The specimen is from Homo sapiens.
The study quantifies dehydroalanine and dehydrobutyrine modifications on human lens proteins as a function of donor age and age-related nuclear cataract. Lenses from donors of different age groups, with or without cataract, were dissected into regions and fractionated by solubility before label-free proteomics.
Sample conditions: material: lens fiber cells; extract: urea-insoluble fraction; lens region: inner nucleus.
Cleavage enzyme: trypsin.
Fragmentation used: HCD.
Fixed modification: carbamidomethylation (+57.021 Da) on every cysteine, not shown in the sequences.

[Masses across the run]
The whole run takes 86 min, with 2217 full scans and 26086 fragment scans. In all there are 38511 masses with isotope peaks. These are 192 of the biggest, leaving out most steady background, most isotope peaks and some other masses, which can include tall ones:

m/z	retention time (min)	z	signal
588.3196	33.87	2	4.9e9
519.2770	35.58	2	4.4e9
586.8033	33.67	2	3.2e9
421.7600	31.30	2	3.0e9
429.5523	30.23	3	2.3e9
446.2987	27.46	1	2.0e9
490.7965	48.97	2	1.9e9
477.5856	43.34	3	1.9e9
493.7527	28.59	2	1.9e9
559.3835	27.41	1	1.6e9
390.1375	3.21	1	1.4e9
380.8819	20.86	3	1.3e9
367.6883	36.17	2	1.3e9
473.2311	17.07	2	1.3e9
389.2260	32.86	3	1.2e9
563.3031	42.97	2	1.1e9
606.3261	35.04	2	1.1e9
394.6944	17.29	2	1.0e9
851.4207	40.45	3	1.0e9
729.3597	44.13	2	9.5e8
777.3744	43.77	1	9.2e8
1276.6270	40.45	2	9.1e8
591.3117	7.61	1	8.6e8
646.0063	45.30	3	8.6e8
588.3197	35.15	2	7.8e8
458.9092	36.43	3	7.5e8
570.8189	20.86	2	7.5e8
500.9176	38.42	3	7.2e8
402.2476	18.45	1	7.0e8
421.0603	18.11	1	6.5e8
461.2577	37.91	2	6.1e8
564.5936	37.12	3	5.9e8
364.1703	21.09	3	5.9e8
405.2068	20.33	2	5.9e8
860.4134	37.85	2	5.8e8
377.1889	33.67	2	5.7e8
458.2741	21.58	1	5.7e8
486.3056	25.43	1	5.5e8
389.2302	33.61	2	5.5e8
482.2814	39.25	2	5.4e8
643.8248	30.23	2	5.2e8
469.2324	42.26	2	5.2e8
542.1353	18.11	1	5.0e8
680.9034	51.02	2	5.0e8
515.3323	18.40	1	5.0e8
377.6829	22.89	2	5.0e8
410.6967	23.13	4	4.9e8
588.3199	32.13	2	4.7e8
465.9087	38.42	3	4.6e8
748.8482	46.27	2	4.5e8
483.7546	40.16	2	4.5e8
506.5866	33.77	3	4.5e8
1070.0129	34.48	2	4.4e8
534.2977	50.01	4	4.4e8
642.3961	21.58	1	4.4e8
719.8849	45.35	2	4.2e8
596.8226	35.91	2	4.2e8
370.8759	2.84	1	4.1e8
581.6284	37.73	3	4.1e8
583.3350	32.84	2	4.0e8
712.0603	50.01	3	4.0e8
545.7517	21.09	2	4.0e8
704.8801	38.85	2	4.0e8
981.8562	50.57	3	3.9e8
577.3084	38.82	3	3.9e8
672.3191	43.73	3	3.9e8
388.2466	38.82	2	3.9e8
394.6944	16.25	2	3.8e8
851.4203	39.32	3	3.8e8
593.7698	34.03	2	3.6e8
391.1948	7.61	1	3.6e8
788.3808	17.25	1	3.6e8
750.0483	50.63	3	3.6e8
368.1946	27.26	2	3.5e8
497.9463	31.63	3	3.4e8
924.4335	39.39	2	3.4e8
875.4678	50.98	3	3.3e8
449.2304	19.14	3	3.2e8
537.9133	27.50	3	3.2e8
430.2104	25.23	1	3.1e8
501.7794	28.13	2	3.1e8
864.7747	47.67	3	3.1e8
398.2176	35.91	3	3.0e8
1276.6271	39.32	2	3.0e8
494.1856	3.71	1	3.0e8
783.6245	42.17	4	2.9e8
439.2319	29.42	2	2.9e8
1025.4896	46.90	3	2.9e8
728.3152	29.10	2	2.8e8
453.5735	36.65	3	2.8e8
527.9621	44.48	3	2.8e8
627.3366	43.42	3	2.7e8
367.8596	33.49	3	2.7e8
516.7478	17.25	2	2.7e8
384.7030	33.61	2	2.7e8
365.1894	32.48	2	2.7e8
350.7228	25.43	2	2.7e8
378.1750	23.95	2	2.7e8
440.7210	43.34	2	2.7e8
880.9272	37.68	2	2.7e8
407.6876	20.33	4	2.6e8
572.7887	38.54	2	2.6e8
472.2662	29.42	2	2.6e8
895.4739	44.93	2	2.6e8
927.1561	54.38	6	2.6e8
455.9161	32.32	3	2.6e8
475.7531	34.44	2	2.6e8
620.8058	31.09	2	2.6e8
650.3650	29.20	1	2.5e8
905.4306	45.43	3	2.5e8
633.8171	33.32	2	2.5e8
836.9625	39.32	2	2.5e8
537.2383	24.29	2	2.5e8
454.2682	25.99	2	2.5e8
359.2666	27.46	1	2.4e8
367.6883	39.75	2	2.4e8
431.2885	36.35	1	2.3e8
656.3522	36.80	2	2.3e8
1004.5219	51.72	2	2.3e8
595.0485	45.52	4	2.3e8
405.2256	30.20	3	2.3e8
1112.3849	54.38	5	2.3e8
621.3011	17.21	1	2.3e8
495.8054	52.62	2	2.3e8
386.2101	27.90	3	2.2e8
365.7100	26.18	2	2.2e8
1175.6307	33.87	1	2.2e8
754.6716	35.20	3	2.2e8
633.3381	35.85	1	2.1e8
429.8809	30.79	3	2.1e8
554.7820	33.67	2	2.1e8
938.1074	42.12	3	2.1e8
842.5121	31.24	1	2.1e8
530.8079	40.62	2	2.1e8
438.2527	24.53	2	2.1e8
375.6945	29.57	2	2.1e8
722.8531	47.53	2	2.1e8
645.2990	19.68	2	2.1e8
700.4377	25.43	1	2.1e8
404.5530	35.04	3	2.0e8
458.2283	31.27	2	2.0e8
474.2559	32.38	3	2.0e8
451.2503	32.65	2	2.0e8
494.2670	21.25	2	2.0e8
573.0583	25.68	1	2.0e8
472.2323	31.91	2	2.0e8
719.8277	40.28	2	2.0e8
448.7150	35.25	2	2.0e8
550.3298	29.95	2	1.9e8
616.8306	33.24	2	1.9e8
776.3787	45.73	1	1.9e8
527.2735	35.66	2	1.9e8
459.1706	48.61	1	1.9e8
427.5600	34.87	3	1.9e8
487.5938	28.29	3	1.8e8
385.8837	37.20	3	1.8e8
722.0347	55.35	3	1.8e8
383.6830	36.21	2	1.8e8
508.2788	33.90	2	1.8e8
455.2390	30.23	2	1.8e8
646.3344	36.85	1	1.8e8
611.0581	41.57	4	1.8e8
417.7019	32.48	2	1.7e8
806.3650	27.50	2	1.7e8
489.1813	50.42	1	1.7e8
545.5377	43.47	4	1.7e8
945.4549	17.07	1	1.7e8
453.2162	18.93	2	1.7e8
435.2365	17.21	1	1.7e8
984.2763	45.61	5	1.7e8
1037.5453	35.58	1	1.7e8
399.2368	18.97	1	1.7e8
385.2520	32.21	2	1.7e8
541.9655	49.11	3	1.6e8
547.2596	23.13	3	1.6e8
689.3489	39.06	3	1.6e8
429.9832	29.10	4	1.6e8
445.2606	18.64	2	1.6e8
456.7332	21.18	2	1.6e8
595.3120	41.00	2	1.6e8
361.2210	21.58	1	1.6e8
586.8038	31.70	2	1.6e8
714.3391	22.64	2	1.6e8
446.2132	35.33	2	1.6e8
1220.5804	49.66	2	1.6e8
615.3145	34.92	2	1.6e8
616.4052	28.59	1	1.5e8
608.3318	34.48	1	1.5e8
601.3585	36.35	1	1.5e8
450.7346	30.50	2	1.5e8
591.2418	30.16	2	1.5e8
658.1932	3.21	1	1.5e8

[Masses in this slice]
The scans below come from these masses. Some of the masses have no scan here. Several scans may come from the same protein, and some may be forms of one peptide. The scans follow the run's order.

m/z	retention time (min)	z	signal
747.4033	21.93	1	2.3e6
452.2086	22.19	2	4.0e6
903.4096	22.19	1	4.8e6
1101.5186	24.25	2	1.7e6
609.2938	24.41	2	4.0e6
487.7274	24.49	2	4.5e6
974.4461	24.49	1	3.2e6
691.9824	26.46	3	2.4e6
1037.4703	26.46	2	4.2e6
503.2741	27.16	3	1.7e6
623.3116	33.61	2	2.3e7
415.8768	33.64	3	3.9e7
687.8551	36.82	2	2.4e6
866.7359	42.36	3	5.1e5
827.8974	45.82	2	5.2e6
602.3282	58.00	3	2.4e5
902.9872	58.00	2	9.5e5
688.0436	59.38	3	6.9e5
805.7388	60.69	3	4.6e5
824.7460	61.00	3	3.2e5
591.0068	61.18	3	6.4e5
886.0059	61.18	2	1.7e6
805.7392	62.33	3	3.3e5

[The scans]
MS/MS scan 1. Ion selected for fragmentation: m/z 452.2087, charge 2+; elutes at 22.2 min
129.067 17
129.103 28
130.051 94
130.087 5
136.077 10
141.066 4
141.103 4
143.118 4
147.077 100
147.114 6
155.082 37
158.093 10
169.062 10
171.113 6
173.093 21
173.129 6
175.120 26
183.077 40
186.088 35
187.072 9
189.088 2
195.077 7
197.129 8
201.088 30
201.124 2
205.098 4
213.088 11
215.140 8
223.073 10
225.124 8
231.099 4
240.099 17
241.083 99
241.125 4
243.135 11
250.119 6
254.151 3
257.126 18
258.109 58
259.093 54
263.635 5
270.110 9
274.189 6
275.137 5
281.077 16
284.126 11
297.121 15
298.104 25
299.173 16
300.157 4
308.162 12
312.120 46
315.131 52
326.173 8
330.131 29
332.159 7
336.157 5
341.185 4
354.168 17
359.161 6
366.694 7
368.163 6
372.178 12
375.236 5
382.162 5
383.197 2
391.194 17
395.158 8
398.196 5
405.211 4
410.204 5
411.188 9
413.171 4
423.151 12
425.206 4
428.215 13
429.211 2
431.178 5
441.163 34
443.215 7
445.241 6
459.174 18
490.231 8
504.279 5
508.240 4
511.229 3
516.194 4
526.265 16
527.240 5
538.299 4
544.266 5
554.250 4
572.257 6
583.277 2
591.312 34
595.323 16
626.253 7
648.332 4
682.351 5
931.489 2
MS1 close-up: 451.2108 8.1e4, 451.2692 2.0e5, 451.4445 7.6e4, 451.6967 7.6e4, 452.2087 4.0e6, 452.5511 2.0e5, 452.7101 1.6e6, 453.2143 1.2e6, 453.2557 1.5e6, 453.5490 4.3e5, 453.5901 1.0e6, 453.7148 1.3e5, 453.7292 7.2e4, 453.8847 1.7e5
Annotation:
129.067 → y1-H2O+
130.051 → y1-NH3+
147.077 → y1+
173.093 → a2+
183.077 → b2-H2O+
201.088 → b2+
257.126 → y2-H2O+
258.109 → y2-NH3+
275.137 → y2+
299.173 → int(LGQ)
300.157 → int(ELG)
312.120 → b3-H2O+
315.131 → y3-NH3+
330.131 → b3+
332.159 → y3+
354.168 → int(EEL-H2O)
372.178 → int(EEL)
428.215 → y4-NH3+
431.178 → a4+
441.163 → b4-H2O+
443.215 → int(AEEL)
445.241 → y4+
459.174 → b4+
544.266 → a5+
554.250 → b5-H2O+
572.257 → b5+
Top candidate: EAEELGQQ
Est. probability: 99%
Protein: Gap junction alpha-8 protein (GJA8, P48165)

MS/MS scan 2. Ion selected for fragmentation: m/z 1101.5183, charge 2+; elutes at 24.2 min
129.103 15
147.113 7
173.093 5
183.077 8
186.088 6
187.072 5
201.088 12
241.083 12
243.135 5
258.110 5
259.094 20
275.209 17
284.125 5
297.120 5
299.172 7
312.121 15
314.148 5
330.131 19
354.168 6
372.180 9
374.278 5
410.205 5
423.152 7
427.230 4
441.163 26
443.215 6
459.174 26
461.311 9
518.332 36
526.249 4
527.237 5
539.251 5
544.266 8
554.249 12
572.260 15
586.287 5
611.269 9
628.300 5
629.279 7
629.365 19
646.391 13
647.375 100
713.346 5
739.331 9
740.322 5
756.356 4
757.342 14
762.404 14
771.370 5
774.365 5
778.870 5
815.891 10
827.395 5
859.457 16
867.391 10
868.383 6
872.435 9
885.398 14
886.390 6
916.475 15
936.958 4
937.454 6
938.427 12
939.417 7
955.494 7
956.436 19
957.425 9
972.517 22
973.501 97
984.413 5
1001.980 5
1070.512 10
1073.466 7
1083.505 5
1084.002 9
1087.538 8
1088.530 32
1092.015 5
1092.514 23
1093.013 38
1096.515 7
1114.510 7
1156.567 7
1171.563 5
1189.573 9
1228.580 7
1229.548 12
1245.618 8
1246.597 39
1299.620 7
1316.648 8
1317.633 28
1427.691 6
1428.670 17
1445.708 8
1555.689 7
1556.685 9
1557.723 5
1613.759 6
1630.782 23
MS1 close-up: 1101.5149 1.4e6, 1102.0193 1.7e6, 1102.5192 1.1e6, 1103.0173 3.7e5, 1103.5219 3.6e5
Compared with scan 1, the neutral mass is about 1298.62 Da heavier. Shared peaks include that scan's b2+, b3+, b4+ and b5+. Moved by the same mass: scan 1's y1+ to 1445.708 (y15+ here), y3+ to 1630.782 (y17+ here).
Annotation:
129.103 → y1-H2O+
147.113 → y1+
173.093 → a2+
183.077 → b2-H2O+
186.088 → int(GQ)
187.072 → int(Q(+0.98)G)
201.088 → b2+
241.083 → int(EE-H2O)
243.135 → int(EL)
259.094 → int(EE)
275.209 → y2+
299.172 → int(LGQ)
312.121 → b3-H2O+
314.148 → int(GQQ)
330.131 → b3+
354.168 → int(EEL-H2O)
372.180 → int(EEL)
374.278 → y3+
427.230 → int(LGQQ)
441.163 → b4-H2O+
443.215 → int(AEEL)
459.174 → b4+
461.311 → y4+
518.332 → y5+
544.266 → a5+
554.249 → b5-H2O+
572.260 → b5+
586.287 → y12-H2O++
611.269 → b6-H2O+
629.279 → b6+
629.365 → y6-H2O+
647.375 → y6+
739.331 → b7-H2O+
740.322 → b7-NH3+
757.342 → b7+
762.404 → y7+
778.870 → y16-NH3++
815.891 → y17++
859.457 → y8+
867.391 → b8-H2O+
868.383 → b8-NH3+
872.435 → y18++
885.398 → b8+
916.475 → y9+
936.958 → y19++
937.454 → y19++ 13C
938.427 → b9-H2O+
939.417 → b9-NH3+
955.494 → y10-H2O+
956.436 → b9+
973.501 → y10+
1070.512 → y11-H2O+
1088.530 → y11+
1092.514 → precursor-H2O++
1093.013 → precursor-NH3++
1114.510 → b11+
1171.563 → y12-H2O+
1189.573 → y12+
1228.580 → y13-H2O+
1246.597 → y13+
1299.620 → y14-H2O+
1317.633 → y14+
1427.691 → y15-H2O+
1428.670 → y15-NH3+
1445.708 → y15+
1613.759 → y17-NH3+
1630.782 → y17+
Top candidate: EAEELGQQAGTN(+0.98)GGPDQ(+0.98)GSVKK
Est. probability: 99%
Protein: Gap junction alpha-8 protein (GJA8, P48165)

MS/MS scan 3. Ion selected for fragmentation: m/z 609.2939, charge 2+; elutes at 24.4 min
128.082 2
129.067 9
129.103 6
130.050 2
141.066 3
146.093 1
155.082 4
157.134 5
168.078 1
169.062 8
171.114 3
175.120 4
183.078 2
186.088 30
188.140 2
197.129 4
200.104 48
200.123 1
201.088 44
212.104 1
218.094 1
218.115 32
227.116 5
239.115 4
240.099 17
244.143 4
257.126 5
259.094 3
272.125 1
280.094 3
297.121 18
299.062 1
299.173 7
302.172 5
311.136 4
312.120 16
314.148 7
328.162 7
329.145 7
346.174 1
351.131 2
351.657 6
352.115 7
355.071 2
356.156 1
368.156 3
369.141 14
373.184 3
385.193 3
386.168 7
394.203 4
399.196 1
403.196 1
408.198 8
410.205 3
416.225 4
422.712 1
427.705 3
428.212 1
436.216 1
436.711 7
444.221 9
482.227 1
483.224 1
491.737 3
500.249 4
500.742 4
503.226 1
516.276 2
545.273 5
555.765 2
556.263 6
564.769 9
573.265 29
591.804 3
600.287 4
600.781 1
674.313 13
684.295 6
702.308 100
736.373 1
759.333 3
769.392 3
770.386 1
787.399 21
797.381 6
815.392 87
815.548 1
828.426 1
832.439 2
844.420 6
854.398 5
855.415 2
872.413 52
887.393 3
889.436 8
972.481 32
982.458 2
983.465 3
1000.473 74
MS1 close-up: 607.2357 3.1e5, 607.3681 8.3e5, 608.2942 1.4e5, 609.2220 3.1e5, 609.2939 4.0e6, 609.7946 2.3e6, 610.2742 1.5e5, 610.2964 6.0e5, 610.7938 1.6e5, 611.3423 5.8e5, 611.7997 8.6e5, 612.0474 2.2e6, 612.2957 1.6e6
Annotation:
171.114 → int(LG)
186.088 → int(GQ)
200.104 → y2-H2O+
201.088 → y2-NH3+
218.115 → y2+
227.116 → b2-NH3+
244.143 → b2+
257.126 → int(QQ)
259.094 → int(EE)
299.173 → int(LGQ)
314.148 → int(GQQ)
328.162 → y3-H2O+
329.145 → y3-NH3+
346.174 → y3+
351.657 → b6++
356.156 → b3-NH3+
373.184 → b3+
386.168 → y4-NH3+
399.196 → b7-H2O++
403.196 → y4+
408.198 → b7++
416.225 → a4+
427.705 → b8-H2O++
428.212 → int(ELGQ)
436.711 → b8++
444.221 → b4+
491.737 → b9-H2O++
500.742 → b9++
516.276 → y5+
545.273 → a5+
555.765 → b10-H2O++
564.769 → b10++
573.265 → b5+
600.287 → precursor-H2O++
600.781 → precursor-NH3++
674.313 → a6+
684.295 → b6-H2O+
702.308 → b6+
787.399 → a7+
797.381 → b7-H2O+
815.392 → b7+
844.420 → a8+
854.398 → b8-H2O+
872.413 → b8+
972.481 → a9+
982.458 → b9-H2O+
983.465 → b9-H2O+ 13C
1000.473 → b9+
Top candidate: SREAEELGQQA
Est. probability: 99%
Protein: Gap junction alpha-8 protein (GJA8, P48165)

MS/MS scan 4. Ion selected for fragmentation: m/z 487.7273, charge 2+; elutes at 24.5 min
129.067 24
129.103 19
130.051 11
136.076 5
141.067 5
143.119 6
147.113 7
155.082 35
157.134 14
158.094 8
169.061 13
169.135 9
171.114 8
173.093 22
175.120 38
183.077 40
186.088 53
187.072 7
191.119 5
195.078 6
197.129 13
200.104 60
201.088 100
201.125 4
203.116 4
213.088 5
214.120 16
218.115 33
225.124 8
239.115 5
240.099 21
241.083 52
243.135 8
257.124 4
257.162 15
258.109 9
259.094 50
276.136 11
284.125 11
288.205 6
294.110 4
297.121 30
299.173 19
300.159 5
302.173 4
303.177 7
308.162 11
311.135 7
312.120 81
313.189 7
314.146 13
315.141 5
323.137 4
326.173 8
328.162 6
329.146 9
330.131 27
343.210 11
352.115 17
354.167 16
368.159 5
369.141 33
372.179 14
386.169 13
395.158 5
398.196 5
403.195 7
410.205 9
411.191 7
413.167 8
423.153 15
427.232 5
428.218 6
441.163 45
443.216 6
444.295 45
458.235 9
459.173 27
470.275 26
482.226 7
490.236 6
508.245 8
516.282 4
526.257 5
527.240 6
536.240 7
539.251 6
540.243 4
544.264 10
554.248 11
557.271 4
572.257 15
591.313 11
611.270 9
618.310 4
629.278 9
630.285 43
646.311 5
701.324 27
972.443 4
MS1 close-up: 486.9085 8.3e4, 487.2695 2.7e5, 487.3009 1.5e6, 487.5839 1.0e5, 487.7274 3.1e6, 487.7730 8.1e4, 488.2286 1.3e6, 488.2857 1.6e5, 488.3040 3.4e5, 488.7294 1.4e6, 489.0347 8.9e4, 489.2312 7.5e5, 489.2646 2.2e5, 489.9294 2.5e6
Against scan 1, the neutral mass is about 71.04 Da heavier. Shared peaks include that scan's b2+, b3+, b4+ and b5+. Moved by the same mass: that scan's y1+ to 218.115 (y2+ here), y3+ to 403.195 (y4+ here), y4+ to 516.282 (y5+ here).
Annotation:
173.093 → a2+
183.077 → b2-H2O+
200.104 → y2-H2O+
201.088 → b2+
218.115 → y2+
299.173 → int(LGQ)
300.159 → int(ELG)
312.120 → b3-H2O+
314.146 → int(GQQ)
328.162 → y3-H2O+
329.146 → y3-NH3+
330.131 → b3+
354.167 → int(EEL-H2O)
372.179 → int(EEL)
386.169 → y4-NH3+
403.195 → y4+
427.232 → int(LGQQ)
428.218 → int(ELGQ)
441.163 → b4-H2O+
443.216 → int(AEEL)
459.173 → b4+
516.282 → y5+
544.264 → a5+
554.248 → b5-H2O+
572.257 → b5+
611.270 → b6-H2O+
629.278 → b6+
Top candidate: EAEELGQQA
Est. probability: 99%
Protein: Gap junction alpha-8 protein (GJA8, P48165)

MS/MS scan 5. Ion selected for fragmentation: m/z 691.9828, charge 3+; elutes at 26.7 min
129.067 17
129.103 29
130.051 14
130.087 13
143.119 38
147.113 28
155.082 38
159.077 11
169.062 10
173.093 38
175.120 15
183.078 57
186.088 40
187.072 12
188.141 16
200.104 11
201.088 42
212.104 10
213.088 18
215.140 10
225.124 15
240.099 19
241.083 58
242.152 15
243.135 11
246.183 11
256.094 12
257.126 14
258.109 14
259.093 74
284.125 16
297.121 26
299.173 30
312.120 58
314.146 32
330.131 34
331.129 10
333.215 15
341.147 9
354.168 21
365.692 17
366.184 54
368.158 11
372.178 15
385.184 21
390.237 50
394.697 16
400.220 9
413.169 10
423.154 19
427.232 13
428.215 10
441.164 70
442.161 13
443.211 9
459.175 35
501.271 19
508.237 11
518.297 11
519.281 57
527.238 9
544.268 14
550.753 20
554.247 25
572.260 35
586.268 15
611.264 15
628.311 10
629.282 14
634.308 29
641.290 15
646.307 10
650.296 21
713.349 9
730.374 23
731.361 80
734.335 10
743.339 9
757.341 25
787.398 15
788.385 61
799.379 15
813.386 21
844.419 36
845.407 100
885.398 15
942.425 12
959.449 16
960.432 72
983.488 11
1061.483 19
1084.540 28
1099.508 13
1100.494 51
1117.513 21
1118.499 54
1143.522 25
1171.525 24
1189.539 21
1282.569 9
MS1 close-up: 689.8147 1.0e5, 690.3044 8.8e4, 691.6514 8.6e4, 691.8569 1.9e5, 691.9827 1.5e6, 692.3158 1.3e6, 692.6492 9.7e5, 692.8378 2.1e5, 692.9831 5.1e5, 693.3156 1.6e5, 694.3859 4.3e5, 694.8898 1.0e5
Relative to scan 2, this peptide measures about 128.10 Da lighter. Recurring here: scan 2's b2+, b3+, b4+, b5+, b6+, b7+, b8+ and y1+. Moved by the same mass: scan 2's y3+ to 246.183 (y2+ here), y4+ to 333.215 (y3+ here), y5+ to 390.237 (y4+ here), y6+ to 519.281 (y5+ here), y7+ to 634.308 (y6+ here).
Annotation:
129.067 → int(AG)
129.103 → y1-H2O+
130.087 → y1-NH3+
147.113 → y1+
155.082 → int(GP)
159.077 → int(GT)
173.093 → a2+
183.078 → b2-H2O+
186.088 → int(GQ)
187.072 → int(Q(+0.98)G)
200.104 → int(QA)
201.088 → b2+
212.104 → int(GGP)
213.088 → int(PD)
215.140 → int(EL-CO)
225.124 → int(EL-H2O)
241.083 → int(EE-H2O)
243.135 → int(EL)
246.183 → y2+
257.126 → int(QQ)
259.093 → int(EE)
299.173 → int(LGQ)
312.120 → b3-H2O+
314.146 → int(GQQ)
330.131 → b3+
331.129 → int(GTN(+0.98)G)
333.215 → y3+
354.168 → int(EEL-H2O)
366.184 → y7++
372.178 → int(EEL)
385.184 → int(GQQA)
390.237 → y4+
394.697 → y8++
427.232 → int(LGQQ)
428.215 → int(ELGQ)
441.164 → b4-H2O+
459.175 → b4+
501.271 → y5-H2O+
519.281 → y5+
544.268 → a5+
550.753 → y12-H2O++
554.247 → b5-H2O+
572.260 → b5+
586.268 → y13-H2O++
611.264 → b6-H2O+
629.282 → b6+
634.308 → y6+
650.296 → y14-H2O++
713.349 → y7-H2O+
731.361 → y7+
757.341 → b7+
788.385 → y8+
799.379 → y17-H2O++
845.407 → y9+
885.398 → b8+
942.425 → y10-H2O+
960.432 → y10+
1061.483 → y11+
1100.494 → y12-H2O+
1118.499 → y12+
1171.525 → y13-H2O+
1189.539 → y13+
Top candidate: EAEELGQQAGTN(+0.98)GGPDQ(+0.98)GSVK
Est. probability: 95%
Protein: Gap junction alpha-8 protein (GJA8, P48165)

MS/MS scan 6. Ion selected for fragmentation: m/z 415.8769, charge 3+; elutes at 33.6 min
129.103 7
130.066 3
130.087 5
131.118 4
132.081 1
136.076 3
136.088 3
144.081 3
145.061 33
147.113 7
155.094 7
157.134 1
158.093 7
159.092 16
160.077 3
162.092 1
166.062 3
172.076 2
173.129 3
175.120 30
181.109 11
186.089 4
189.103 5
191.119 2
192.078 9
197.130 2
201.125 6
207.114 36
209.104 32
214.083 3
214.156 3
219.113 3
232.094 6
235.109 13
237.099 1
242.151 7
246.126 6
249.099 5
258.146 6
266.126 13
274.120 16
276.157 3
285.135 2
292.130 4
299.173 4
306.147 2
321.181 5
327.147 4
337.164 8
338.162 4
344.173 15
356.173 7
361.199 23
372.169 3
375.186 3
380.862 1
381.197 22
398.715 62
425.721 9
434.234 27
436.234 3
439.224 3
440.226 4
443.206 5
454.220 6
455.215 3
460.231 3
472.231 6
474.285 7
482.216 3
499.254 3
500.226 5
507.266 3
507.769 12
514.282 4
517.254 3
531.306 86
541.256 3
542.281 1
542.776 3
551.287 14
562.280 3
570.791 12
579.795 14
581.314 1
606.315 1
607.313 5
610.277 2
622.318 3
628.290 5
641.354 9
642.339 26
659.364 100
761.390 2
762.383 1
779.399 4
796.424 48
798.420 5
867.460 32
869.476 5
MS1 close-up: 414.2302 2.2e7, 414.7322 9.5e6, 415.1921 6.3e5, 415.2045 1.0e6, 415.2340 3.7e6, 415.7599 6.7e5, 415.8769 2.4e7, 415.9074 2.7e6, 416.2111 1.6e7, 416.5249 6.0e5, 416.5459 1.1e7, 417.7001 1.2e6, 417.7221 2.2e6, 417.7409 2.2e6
Annotation:
145.061 → b2+
158.093 → y1-NH3+
159.092 → immonium W
175.120 → y1+
181.109 → int(AH-CO)
186.089 → int(QG)
191.119 → int(FA-CO)
207.114 → int(SF-CO)
209.104 → int(AH)
214.083 → b3-H2O+
219.113 → int(FA)
232.094 → b3+
235.109 → int(SF)
266.126 → int(HQ)
274.120 → int(GSF-H2O)
292.130 → int(GSF)
299.173 → int(QGL)
306.147 → int(SFA)
337.164 → int(AHQ)
344.173 → y2-NH3+
356.173 → int(FAH)
361.199 → y2+
398.715 → y6++
425.721 → y7-NH3++
434.234 → y7++
436.234 → int(HQGL)
443.206 → int(SFAH)
474.285 → y3+
499.254 → y8-NH3++
507.769 → y8++
514.282 → y4-NH3+
531.306 → y4+
542.281 → y9-H2O++
542.776 → y9-NH3++
551.287 → y9++
570.791 → y10-H2O++
579.795 → y10++
642.339 → y5-NH3+
659.364 → y5+
779.399 → y6-NH3+
796.424 → y6+
867.460 → y7+
Top candidate: SGSFAHQGLWR
Est. probability: 99%
Protein: Lens fiber membrane intrinsic protein (LIM2, P55344)

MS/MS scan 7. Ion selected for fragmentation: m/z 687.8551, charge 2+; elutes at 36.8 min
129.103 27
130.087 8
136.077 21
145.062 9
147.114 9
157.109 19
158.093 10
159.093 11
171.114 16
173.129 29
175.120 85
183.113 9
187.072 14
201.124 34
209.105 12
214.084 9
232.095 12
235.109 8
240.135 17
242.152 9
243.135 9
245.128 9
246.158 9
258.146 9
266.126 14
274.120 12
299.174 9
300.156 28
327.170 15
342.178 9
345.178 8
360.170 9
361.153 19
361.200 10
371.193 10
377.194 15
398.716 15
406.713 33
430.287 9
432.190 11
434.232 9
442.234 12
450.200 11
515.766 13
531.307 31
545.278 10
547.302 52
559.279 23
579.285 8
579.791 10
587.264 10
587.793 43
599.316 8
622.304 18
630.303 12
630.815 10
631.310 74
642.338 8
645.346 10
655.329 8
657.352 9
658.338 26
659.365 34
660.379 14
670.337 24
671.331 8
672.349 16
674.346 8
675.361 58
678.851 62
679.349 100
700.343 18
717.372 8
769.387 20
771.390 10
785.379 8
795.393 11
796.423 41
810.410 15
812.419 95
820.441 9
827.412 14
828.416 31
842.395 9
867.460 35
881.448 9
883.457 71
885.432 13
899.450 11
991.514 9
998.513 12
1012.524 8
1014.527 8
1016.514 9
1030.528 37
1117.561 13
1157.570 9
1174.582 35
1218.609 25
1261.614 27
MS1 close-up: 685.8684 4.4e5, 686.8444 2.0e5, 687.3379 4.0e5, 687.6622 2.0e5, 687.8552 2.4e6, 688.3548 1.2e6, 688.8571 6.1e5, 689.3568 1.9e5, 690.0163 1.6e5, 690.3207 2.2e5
Annotation:
145.062 → int(SG)
157.109 → y1-H2O+
158.093 → y1-NH3+
159.093 → immonium W
171.114 → int(GL)
173.129 → a2+
175.120 → y1+
183.113 → b2-H2O+
201.124 → b2+
209.105 → int(AH)
214.084 → int(SGS-H2O)
232.095 → int(SGS)
235.109 → int(SF)
240.135 → b3-H2O+
258.146 → b3+
266.126 → int(HQ)
299.174 → int(QGL)
327.170 → b4-H2O+
345.178 → b4+
360.170 → y2-NH3+
377.194 → y2+
406.713 → y6++
442.234 → y7++
515.766 → y8++
545.278 → b6-H2O+
547.302 → y4+
559.279 → y9++
579.285 → y10-NH3++
579.791 → y10-NH3++ 13C
587.793 → y10++
622.304 → y11-H2O++
631.310 → y11++
658.338 → y5-NH3+
672.349 → a7+
675.361 → y5+
678.851 → precursor-H2O++
679.349 → precursor-H2O++ 13C
700.343 → b7+
795.393 → y6-NH3+
812.419 → y6+
883.457 → y7+
885.432 → b9+
998.513 → b10+
1030.528 → y8+
1117.561 → y9+
1174.582 → y10+
1261.614 → y11+
Top candidate: LSGSFAHQGLW(+15.99)R
Est. probability: 90%
Protein: Lens fiber membrane intrinsic protein (LIM2, P55344)

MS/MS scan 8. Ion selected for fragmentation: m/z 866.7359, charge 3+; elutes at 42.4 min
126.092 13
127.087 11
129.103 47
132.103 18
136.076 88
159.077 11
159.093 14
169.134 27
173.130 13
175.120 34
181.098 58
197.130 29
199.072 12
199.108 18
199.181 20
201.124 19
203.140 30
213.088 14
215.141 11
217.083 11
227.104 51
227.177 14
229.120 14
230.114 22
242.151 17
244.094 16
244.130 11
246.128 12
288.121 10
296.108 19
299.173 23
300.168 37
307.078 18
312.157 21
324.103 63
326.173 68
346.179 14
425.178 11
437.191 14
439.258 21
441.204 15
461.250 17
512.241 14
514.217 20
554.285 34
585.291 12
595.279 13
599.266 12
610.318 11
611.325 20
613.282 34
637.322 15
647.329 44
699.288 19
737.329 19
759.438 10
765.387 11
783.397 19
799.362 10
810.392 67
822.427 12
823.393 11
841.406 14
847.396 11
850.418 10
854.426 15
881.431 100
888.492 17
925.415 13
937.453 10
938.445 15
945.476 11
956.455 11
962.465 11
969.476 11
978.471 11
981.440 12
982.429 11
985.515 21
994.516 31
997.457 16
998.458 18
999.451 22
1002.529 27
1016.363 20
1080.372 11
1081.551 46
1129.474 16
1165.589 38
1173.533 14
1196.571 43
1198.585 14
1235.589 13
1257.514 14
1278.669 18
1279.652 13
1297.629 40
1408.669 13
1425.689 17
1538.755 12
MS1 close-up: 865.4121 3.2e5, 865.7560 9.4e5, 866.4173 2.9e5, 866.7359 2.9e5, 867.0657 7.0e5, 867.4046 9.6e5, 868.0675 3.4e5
Annotation:
136.076 → immonium Y
159.093 → immonium W
175.120 → y1+
296.108 → a2+
324.103 → b2+
437.191 → b3+
461.250 → y4+
647.329 → y5+
737.329 → b6+
810.392 → y6+
881.431 → y7+
994.516 → y8+
1081.551 → y9+
1173.533 → b9+
1196.571 → y10+
1297.629 → y11+
1408.669 → y12-NH3+
1425.689 → y12+
1538.755 → y13+
Top candidate: YCLGN(+0.98)KCYLQTDSIAYWNATR
Est. probability: 80%
Other candidates: YCLGNKCYLQTDSIAYWNATR selected as M+1 [5%]
Deamidation and a 13C precursor both add about 1 Da.
Protein: Lens fiber membrane intrinsic protein (LIM2, P55344)

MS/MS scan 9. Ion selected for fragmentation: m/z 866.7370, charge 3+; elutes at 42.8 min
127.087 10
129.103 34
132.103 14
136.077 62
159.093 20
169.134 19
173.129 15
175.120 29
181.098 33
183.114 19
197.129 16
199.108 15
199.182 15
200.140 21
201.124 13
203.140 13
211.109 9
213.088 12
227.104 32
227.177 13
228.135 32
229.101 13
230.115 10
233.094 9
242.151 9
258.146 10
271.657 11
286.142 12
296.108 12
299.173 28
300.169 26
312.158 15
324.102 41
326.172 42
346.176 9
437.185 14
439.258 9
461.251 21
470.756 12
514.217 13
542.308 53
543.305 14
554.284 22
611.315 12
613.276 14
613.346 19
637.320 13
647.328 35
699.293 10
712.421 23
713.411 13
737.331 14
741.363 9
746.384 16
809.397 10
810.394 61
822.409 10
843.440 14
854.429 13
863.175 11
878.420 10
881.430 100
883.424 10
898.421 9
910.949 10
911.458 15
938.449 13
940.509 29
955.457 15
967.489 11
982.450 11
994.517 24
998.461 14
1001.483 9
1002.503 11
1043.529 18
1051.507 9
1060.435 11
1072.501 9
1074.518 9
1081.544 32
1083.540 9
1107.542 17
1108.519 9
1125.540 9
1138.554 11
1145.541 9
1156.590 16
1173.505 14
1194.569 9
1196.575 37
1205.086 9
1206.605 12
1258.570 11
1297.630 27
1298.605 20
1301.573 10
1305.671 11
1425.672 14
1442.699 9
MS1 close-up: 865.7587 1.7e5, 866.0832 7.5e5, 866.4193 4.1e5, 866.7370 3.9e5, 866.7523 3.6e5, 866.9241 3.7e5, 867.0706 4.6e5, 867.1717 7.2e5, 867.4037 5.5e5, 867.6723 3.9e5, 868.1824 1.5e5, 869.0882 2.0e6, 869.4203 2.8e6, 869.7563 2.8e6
Annotation:
136.077 → immonium Y
159.093 → immonium W
175.120 → y1+
286.142 → int(LGN(+0.98))
296.108 → a2+
324.102 → b2+
437.185 → b3+
461.251 → y4+
647.328 → y5+
737.331 → b6+
810.394 → y6+
881.430 → y7+
994.517 → y8+
1060.435 → b8+
1072.501 → y18-H2O++
1081.544 → y9+
1173.505 → b9+
1196.575 → y10+
1297.630 → y11+
1301.573 → b10+
1425.672 → y12+
Top candidate: YCLGN(+0.98)KCYLQTDSIAYWNATR
Est. probability: 90%
Protein: Lens fiber membrane intrinsic protein (LIM2, P55344)

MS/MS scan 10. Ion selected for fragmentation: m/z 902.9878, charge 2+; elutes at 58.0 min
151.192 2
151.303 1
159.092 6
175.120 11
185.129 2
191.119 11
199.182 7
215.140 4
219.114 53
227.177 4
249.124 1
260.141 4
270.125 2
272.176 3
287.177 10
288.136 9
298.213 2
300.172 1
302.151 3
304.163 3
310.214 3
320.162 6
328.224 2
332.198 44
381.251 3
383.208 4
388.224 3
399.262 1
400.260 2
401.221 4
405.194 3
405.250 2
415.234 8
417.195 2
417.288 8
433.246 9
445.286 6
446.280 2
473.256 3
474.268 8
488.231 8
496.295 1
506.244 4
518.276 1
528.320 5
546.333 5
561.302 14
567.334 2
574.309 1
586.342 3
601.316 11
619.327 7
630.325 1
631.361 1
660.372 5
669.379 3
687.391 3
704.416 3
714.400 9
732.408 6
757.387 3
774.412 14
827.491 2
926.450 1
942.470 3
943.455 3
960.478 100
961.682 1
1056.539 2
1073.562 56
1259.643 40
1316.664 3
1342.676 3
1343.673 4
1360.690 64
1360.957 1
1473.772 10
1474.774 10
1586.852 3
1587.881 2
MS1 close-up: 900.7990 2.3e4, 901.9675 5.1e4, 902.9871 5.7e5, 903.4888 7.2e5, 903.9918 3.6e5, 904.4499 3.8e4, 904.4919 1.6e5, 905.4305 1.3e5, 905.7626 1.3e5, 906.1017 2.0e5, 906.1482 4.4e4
Annotation:
159.092 → immonium W
175.120 → y1+
185.129 → int(AL)
191.119 → a2+
199.182 → int(LI-CO)
215.140 → int(IT)
219.114 → b2+
227.177 → int(LI)
260.141 → int(TW-CO)
270.125 → int(TW-H2O)
272.176 → int(WI-CO)
288.136 → int(TW)
298.213 → int(ALI)
300.172 → int(WI)
304.163 → y2+
310.214 → int(LIT-H2O)
328.224 → int(LIT)
332.198 → b3+
383.208 → int(ITW-H2O)
399.262 → int(ALIT)
401.221 → int(ITW)
417.288 → a4+
445.286 → b4+
474.268 → y4+
528.320 → b5-H2O+
546.333 → b5+
561.302 → y5+
630.325 → y11++
660.372 → y6+
704.416 → a6+
714.400 → b6-H2O+
732.408 → b6+
757.387 → y7-NH3+
774.412 → y7+
827.491 → b7-H2O+
942.470 → y9-H2O+
943.455 → y9-NH3+
960.478 → y9+
1056.539 → y10-NH3+
1073.562 → y10+
1259.643 → y11+
1342.676 → y12-H2O+
1343.673 → y12-NH3+
1360.690 → y12+
1473.772 → y13+
1474.774 → y13+ 13C
1586.852 → y14+
Top candidate: FALITWIGENVSGLQ(+0.98)R
Est. probability: 99%
Protein: Coactosin-like protein (COTL1, Q14019)

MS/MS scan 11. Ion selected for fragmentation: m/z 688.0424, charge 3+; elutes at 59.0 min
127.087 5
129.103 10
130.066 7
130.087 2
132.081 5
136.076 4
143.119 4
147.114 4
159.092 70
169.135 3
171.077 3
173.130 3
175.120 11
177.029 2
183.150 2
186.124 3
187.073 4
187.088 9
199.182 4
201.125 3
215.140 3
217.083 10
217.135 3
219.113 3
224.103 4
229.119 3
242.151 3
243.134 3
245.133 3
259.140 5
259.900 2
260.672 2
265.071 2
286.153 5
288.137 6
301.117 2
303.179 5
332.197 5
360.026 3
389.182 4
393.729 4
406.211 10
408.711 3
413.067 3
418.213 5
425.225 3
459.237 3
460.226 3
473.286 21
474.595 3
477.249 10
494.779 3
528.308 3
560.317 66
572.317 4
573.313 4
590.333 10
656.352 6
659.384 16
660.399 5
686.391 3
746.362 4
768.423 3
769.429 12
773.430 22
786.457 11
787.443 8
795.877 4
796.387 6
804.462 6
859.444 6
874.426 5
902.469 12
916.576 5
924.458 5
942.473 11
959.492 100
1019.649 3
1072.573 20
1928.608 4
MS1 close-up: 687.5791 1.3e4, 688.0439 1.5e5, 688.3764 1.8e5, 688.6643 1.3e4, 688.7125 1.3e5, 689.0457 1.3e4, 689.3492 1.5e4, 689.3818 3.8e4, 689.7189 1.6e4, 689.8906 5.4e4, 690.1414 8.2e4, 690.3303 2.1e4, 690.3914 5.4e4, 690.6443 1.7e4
Annotation:
159.092 → immonium W
175.120 → y1+
187.073 → int(GE)
215.140 → int(IT)
219.113 → int(FA)
242.151 → int(LQ)
259.140 → b2+
286.153 → y2-NH3+
288.137 → int(TW)
301.117 → int(GEN)
303.179 → y2+
332.197 → int(FAL)
389.182 → b3-NH3+
393.729 → b7-H2O++
406.211 → b3+
459.237 → b4-H2O+
460.226 → b4-NH3+
473.286 → y4+
477.249 → b4+
560.317 → y5+
572.317 → b5-H2O+
573.313 → b5-NH3+
590.333 → b5+
659.384 → y6+
686.391 → b6-NH3+
773.430 → y7+
786.457 → b7-H2O+
787.443 → b7-NH3+
804.462 → b7+
902.469 → y8+
942.473 → y9-NH3+
959.492 → y9+
1072.573 → y10+
Top candidate: SK(+43.01)FALITWIGENVSGLQR
Est. probability: 85%
Other candidates: (+43.01)-SKFALITWIGENVSGLQR [5%]
These differ only in where the modification sits.
Protein: Coactosin-like protein (COTL1, Q14019)

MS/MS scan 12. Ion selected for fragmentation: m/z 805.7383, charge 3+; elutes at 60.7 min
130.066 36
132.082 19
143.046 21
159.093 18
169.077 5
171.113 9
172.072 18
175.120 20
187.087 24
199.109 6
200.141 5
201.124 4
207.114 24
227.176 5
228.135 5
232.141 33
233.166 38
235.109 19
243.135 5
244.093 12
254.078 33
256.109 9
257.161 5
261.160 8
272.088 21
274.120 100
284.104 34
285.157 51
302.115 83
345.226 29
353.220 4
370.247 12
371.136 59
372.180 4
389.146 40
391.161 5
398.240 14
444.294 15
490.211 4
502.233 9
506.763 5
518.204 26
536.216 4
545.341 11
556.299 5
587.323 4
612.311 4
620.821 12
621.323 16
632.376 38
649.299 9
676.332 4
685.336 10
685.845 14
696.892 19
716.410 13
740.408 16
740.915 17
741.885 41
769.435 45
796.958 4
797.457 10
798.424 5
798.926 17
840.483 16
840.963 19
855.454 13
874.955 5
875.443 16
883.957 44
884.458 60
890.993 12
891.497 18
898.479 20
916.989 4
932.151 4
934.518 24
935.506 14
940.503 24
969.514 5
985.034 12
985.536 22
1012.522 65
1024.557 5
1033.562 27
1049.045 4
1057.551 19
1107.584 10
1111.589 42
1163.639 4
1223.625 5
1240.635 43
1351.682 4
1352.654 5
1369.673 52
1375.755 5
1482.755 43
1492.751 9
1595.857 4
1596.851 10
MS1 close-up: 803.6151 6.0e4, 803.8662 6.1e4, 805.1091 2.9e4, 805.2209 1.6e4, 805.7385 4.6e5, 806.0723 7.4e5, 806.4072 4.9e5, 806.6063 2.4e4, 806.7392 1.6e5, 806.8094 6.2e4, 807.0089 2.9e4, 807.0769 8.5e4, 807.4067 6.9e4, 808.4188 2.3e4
Annotation:
159.093 → immonium W
171.113 → int(LG)
172.072 → int(GN)
175.120 → y1+
200.141 → int(NI-CO)
201.124 → int(TV)
207.114 → int(SF-CO)
227.176 → int(IL)
228.135 → int(NI)
232.141 → y2+
233.166 → int(FL-CO)
235.109 → int(SF)
243.135 → int(LE)
244.093 → int(NE)
261.160 → int(FL)
274.120 → a2+
284.104 → b2-H2O+
285.157 → int(LGN)
302.115 → b2+
345.226 → y3+
371.136 → b3-H2O+
372.180 → int(LEE)
389.146 → b3+
398.240 → int(LGNI)
444.294 → y4+
506.763 → y9++
518.204 → b4-H2O+
536.216 → b4+
545.341 → y5+
556.299 → y10++
612.311 → y11-NH3++
620.821 → y11++
621.323 → y11++ 13C
632.376 → y6+
649.299 → b5+
676.332 → y12-H2O++
685.336 → y12++
741.885 → y13++
769.435 → y7+
798.424 → y14++
855.454 → y15++
874.955 → y16-H2O++
875.443 → y16-NH3++
883.957 → y16++
884.458 → y16++ 13C
898.479 → y8+
940.503 → y17++
1012.522 → y9+
1049.045 → y19-NH3++
1057.551 → y19++
1111.589 → y10+
1240.635 → y11+
1351.682 → y12-H2O+
1352.654 → y12-NH3+
1369.673 → y12+
1482.755 → y13+
1595.857 → y14+
Top candidate: DWSFLGNILEEVNEHSTVIGR
Est. probability: 99%
Protein: Gap junction alpha-8 protein (GJA8, P48165)

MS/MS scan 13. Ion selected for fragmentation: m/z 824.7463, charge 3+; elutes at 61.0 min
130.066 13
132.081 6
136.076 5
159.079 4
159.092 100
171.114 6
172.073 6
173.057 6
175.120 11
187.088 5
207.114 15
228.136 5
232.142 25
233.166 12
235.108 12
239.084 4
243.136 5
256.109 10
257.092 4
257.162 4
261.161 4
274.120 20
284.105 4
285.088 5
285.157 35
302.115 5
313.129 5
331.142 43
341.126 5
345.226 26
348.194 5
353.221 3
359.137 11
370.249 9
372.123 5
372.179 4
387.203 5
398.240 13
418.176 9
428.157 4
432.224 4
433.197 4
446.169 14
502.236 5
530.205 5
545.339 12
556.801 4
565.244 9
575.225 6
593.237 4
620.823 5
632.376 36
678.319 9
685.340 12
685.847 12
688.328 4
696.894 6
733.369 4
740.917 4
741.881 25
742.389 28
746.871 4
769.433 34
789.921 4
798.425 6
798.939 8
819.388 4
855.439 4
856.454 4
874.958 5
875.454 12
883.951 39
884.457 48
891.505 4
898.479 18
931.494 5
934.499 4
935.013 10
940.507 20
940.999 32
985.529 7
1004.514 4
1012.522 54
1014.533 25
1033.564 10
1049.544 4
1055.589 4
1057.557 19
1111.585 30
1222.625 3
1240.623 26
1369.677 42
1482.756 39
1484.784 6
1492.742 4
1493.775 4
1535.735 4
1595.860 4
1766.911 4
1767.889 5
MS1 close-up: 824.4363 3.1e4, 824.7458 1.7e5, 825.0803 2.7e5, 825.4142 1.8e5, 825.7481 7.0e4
Against scan 12, the neutral mass is about 57.02 Da heavier. Recurring here: scan 12's y13+, y13++, y14+, y14++, y15++, y16++, y17++ and y19++. Moved by the same mass: that scan's b2+ to 359.137 (b3+ here), b3+ to 446.169 (b4+ here), b4+ to 593.237 (b5+ here).
Annotation:
159.092 → immonium W
171.114 → int(LG)
172.073 → int(GN)
173.057 → b2+
175.120 → y1+
207.114 → int(SF-CO)
228.136 → int(NI)
232.142 → y2+
233.166 → int(FL-CO)
235.108 → int(SF)
243.136 → int(LE)
256.109 → int(WS-H2O)
261.161 → int(FL)
274.120 → int(WS)
285.157 → int(LGN)
302.115 → int(DW)
331.142 → a3+
341.126 → b3-H2O+
345.226 → y3+
348.194 → int(SFL)
359.137 → b3+
372.179 → int(LEE)
398.240 → int(LGNI)
418.176 → a4+
428.157 → b4-H2O+
432.224 → int(FLGN)
446.169 → b4+
545.339 → y5+
565.244 → a5+
575.225 → b5-H2O+
593.237 → b5+
620.823 → y11++
632.376 → y6+
685.340 → y12++
685.847 → y12++ 13C
733.369 → y13-NH3++
741.881 → y13++
769.433 → y7+
789.921 → y14-NH3++
798.425 → y14++
855.439 → y15++
874.958 → y16-H2O++
875.454 → y16-NH3++
883.951 → y16++
884.457 → y16++ 13C
898.479 → y8+
931.494 → y17-H2O++
940.507 → y17++
1012.522 → y9+
1057.557 → y19++
1111.585 → y10+
1222.625 → y11-H2O+
1240.623 → y11+
1369.677 → y12+
1482.756 → y13+
1595.860 → y14+
1766.911 → y16+
Top candidate: GDWSFLGNILEEVNEHSTVIGR
Est. probability: 99%
Protein: Gap junction alpha-8 protein (GJA8, P48165)

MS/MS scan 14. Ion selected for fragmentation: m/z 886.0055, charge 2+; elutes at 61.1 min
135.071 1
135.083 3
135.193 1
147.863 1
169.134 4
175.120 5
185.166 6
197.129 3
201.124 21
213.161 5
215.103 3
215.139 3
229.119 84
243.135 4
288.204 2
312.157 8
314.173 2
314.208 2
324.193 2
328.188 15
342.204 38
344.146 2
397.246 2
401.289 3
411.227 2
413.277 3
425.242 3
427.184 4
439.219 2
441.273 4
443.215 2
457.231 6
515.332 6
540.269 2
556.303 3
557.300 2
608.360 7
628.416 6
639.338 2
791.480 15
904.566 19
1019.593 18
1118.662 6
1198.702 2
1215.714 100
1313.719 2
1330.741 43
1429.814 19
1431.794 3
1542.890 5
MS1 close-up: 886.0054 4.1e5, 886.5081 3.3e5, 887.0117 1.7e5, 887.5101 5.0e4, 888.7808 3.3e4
Annotation:
169.134 → int(PV-CO)
175.120 → y1+
185.166 → int(IV-CO)
197.129 → int(PV)
201.124 → a2+
213.161 → int(IV)
215.103 → int(VD)
215.139 → int(EI-CO)
229.119 → b2+
243.135 → int(EI)
288.204 → y2+
312.157 → int(VDP)
314.208 → a3+
324.193 → b3-H2O+
328.188 → int(IVD)
342.204 → b3+
401.289 → y3+
411.227 → int(VDPV)
413.277 → a4+
425.242 → int(IVDP)
427.184 → int(DPVD)
441.273 → b4+
457.231 → int(EIVD)
515.332 → y4+
556.303 → b5+
608.360 → y10++
628.416 → y5+
791.480 → y6+
904.566 → y7+
1019.593 → y8+
1118.662 → y9+
1215.714 → y10+
1313.719 → y11-NH3+
1330.741 → y11+
1429.814 → y12+
1542.890 → y13+
Top candidate: VEIVDPVDIYLNLLR
Est. probability: 99%
Protein: Phosphoglucomutase-like protein 5 (PGM5, Q15124)

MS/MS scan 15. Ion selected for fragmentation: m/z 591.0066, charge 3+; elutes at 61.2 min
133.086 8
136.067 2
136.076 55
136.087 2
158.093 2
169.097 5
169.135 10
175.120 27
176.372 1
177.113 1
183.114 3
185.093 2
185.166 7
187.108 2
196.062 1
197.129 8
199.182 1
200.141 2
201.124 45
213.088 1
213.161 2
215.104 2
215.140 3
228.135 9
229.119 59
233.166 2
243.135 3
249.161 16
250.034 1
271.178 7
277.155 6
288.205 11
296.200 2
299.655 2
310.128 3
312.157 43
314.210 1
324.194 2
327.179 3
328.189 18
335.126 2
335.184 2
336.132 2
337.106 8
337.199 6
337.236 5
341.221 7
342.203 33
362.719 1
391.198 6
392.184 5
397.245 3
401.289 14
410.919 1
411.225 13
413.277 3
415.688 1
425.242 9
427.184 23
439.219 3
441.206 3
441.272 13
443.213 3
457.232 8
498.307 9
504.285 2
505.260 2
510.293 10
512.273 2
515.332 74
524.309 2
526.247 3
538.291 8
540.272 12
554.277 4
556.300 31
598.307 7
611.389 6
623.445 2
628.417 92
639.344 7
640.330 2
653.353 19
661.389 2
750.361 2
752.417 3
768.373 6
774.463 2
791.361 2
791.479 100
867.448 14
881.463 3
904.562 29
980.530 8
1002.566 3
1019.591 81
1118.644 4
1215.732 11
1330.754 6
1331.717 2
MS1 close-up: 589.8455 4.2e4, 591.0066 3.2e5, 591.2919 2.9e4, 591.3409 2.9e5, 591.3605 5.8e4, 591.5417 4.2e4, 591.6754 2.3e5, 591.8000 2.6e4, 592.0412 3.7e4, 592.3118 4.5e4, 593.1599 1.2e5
The same neutral mass as scan 14, in a different charge state and at about the same time. Recurring here: that scan's y1+, y2+, y3+, y4+, y5+, y6+, y7+ and y8+.
Annotation:
136.076 → immonium Y
158.093 → y1-NH3+
169.135 → int(PV-CO)
175.120 → y1+
185.093 → int(DP-CO)
185.166 → int(IV-CO)
187.108 → int(VD-CO)
197.129 → int(PV)
200.141 → int(LN-CO)
201.124 → a2+
213.088 → int(DP)
213.161 → int(IV)
215.104 → int(VD)
215.140 → int(EI-CO)
228.135 → int(LN)
229.119 → b2+
243.135 → int(EI)
249.161 → int(IY-CO)
271.178 → y2-NH3+
277.155 → int(IY)
288.205 → y2+
312.157 → int(VDP)
314.210 → a3+
324.194 → b3-H2O+
328.189 → int(IVD)
341.221 → int(LNL)
342.203 → b3+
391.198 → int(YLN)
392.184 → int(DIY)
401.289 → y3+
411.225 → int(VDPV)
413.277 → a4+
425.242 → int(IVDP)
427.184 → int(DPVD)
441.272 → b4+
457.232 → int(EIVD)
498.307 → y4-NH3+
504.285 → int(IYLN)
515.332 → y4+
538.291 → b5-H2O+
556.300 → b5+
611.389 → y5-NH3+
628.417 → y5+
653.353 → b6+
752.417 → b7+
791.479 → y6+
867.448 → b8+
904.562 → y7+
980.530 → b9+
1002.566 → y8-NH3+
1019.591 → y8+
Top candidate: VEIVDPVDIYLNLLR
Est. probability: 99%
Protein: Phosphoglucomutase-like protein 5 (PGM5, Q15124)

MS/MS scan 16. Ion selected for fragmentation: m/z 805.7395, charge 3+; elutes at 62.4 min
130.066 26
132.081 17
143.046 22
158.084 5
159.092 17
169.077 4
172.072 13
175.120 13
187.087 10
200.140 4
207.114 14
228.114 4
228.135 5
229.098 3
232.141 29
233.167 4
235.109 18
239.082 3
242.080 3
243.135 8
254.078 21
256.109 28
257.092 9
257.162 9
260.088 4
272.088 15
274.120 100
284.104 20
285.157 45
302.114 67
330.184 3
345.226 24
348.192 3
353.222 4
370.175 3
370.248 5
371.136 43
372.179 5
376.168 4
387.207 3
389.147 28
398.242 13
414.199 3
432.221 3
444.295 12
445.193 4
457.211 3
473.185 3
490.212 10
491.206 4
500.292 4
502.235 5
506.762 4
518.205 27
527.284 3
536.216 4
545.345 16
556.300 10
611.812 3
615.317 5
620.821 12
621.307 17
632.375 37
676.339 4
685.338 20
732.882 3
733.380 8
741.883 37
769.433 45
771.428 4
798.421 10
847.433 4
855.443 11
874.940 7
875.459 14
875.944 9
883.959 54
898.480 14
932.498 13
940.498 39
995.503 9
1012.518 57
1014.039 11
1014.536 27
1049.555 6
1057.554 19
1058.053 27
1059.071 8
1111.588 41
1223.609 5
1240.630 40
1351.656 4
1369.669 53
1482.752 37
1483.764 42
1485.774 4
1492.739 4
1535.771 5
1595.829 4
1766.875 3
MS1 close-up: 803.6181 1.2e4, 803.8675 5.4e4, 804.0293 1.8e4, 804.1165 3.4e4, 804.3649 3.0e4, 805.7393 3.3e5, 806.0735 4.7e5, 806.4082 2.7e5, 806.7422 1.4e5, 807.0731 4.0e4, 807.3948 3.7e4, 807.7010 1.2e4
The same precursor as scan 12, but 2 min later. Shared peaks include scan 12's y13+, y13++, y14+, y14++, y15++, y16++, y17++ and y19++.
Annotation:
159.092 → immonium W
172.072 → int(GN)
175.120 → y1+
200.140 → int(NI-CO)
207.114 → int(SF-CO)
228.135 → int(NI)
232.141 → y2+
235.109 → int(SF)
243.135 → int(LE)
274.120 → a2+
284.104 → b2-H2O+
285.157 → int(LGN)
302.114 → b2+
330.184 → int(SFL-H2O)
345.226 → y3+
348.192 → int(SFL)
371.136 → b3-H2O+
372.179 → int(LEE)
389.147 → b3+
398.242 → int(LGNI)
444.295 → y4+
506.762 → y9++
518.205 → b4-H2O+
536.216 → b4+
545.345 → y5+
556.300 → y10++
611.812 → y11-H2O++
620.821 → y11++
632.375 → y6+
676.339 → y12-H2O++
685.338 → y12++
732.882 → y13-H2O++
733.380 → y13-NH3++
741.883 → y13++
769.433 → y7+
798.421 → y14++
855.443 → y15++
874.940 → y16-H2O++
875.459 → y16-NH3++
883.959 → y16++
898.480 → y8+
940.498 → y17++
995.503 → y9-NH3+
1012.518 → y9+
1014.039 → y18++
1057.554 → y19++
1058.053 → y19++ 13C
1111.588 → y10+
1223.609 → y11-NH3+
1240.630 → y11+
1351.656 → y12-H2O+
1369.669 → y12+
1482.752 → y13+
1483.764 → y13+ 13C
1595.829 → y14+
Top candidate: DWSFLGNILEEVNEHSTVIGR
Est. probability: 99%
Protein: Gap junction alpha-8 protein (GJA8, P48165)

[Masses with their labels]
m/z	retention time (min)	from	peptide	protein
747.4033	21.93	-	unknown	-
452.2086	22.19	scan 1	EAEELGQQ	GJA8
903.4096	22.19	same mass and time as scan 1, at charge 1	EAEELGQQ	GJA8
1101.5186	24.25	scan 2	EAEELGQQAGTN(+0.98)GGPDQ(+0.98)GSVKK	GJA8
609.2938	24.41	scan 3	SREAEELGQQA	GJA8
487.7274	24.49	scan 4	EAEELGQQA	GJA8
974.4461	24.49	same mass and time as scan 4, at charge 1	EAEELGQQA	GJA8
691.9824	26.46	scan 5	EAEELGQQAGTN(+0.98)GGPDQ(+0.98)GSVK	GJA8
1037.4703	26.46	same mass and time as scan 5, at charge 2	EAEELGQQAGTN(+0.98)GGPDQ(+0.98)GSVK	GJA8
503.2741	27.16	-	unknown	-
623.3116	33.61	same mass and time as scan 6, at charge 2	SGSFAHQGLWR	LIM2
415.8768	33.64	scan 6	SGSFAHQGLWR	LIM2
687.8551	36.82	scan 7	LSGSFAHQGLW(+15.99)R	LIM2
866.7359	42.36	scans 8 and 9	YCLGN(+0.98)KCYLQTDSIAYWNATR	LIM2
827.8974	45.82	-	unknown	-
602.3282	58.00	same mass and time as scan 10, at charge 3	FALITWIGENVSGLQ(+0.98)R	COTL1
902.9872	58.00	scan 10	FALITWIGENVSGLQ(+0.98)R	COTL1
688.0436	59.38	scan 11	SK(+43.01)FALITWIGENVSGLQR (site uncertain)	COTL1
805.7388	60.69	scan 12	DWSFLGNILEEVNEHSTVIGR	GJA8
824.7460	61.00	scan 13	GDWSFLGNILEEVNEHSTVIGR	GJA8
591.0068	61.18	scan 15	VEIVDPVDIYLNLLR	PGM5
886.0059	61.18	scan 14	VEIVDPVDIYLNLLR	PGM5
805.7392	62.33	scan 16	DWSFLGNILEEVNEHSTVIGR	GJA8

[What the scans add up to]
- Scans 1, 2, 3, 4, 5, 12, 13 and 16: 7 peptides of Gap junction alpha-8 protein (GJA8, P48165). These scans cover residues 2-23 and 108-131 of its 433 residues.
- Scans 6, 7, 8 and 9: 3 peptides of Lens fiber membrane intrinsic protein (LIM2, P55344). These scans cover residues 33-65 of its 173 residues.
- Scans 10 and 11: 2 peptides of Coactosin-like protein (COTL1, Q14019). These scans cover residues 74-91 of its 142 residues.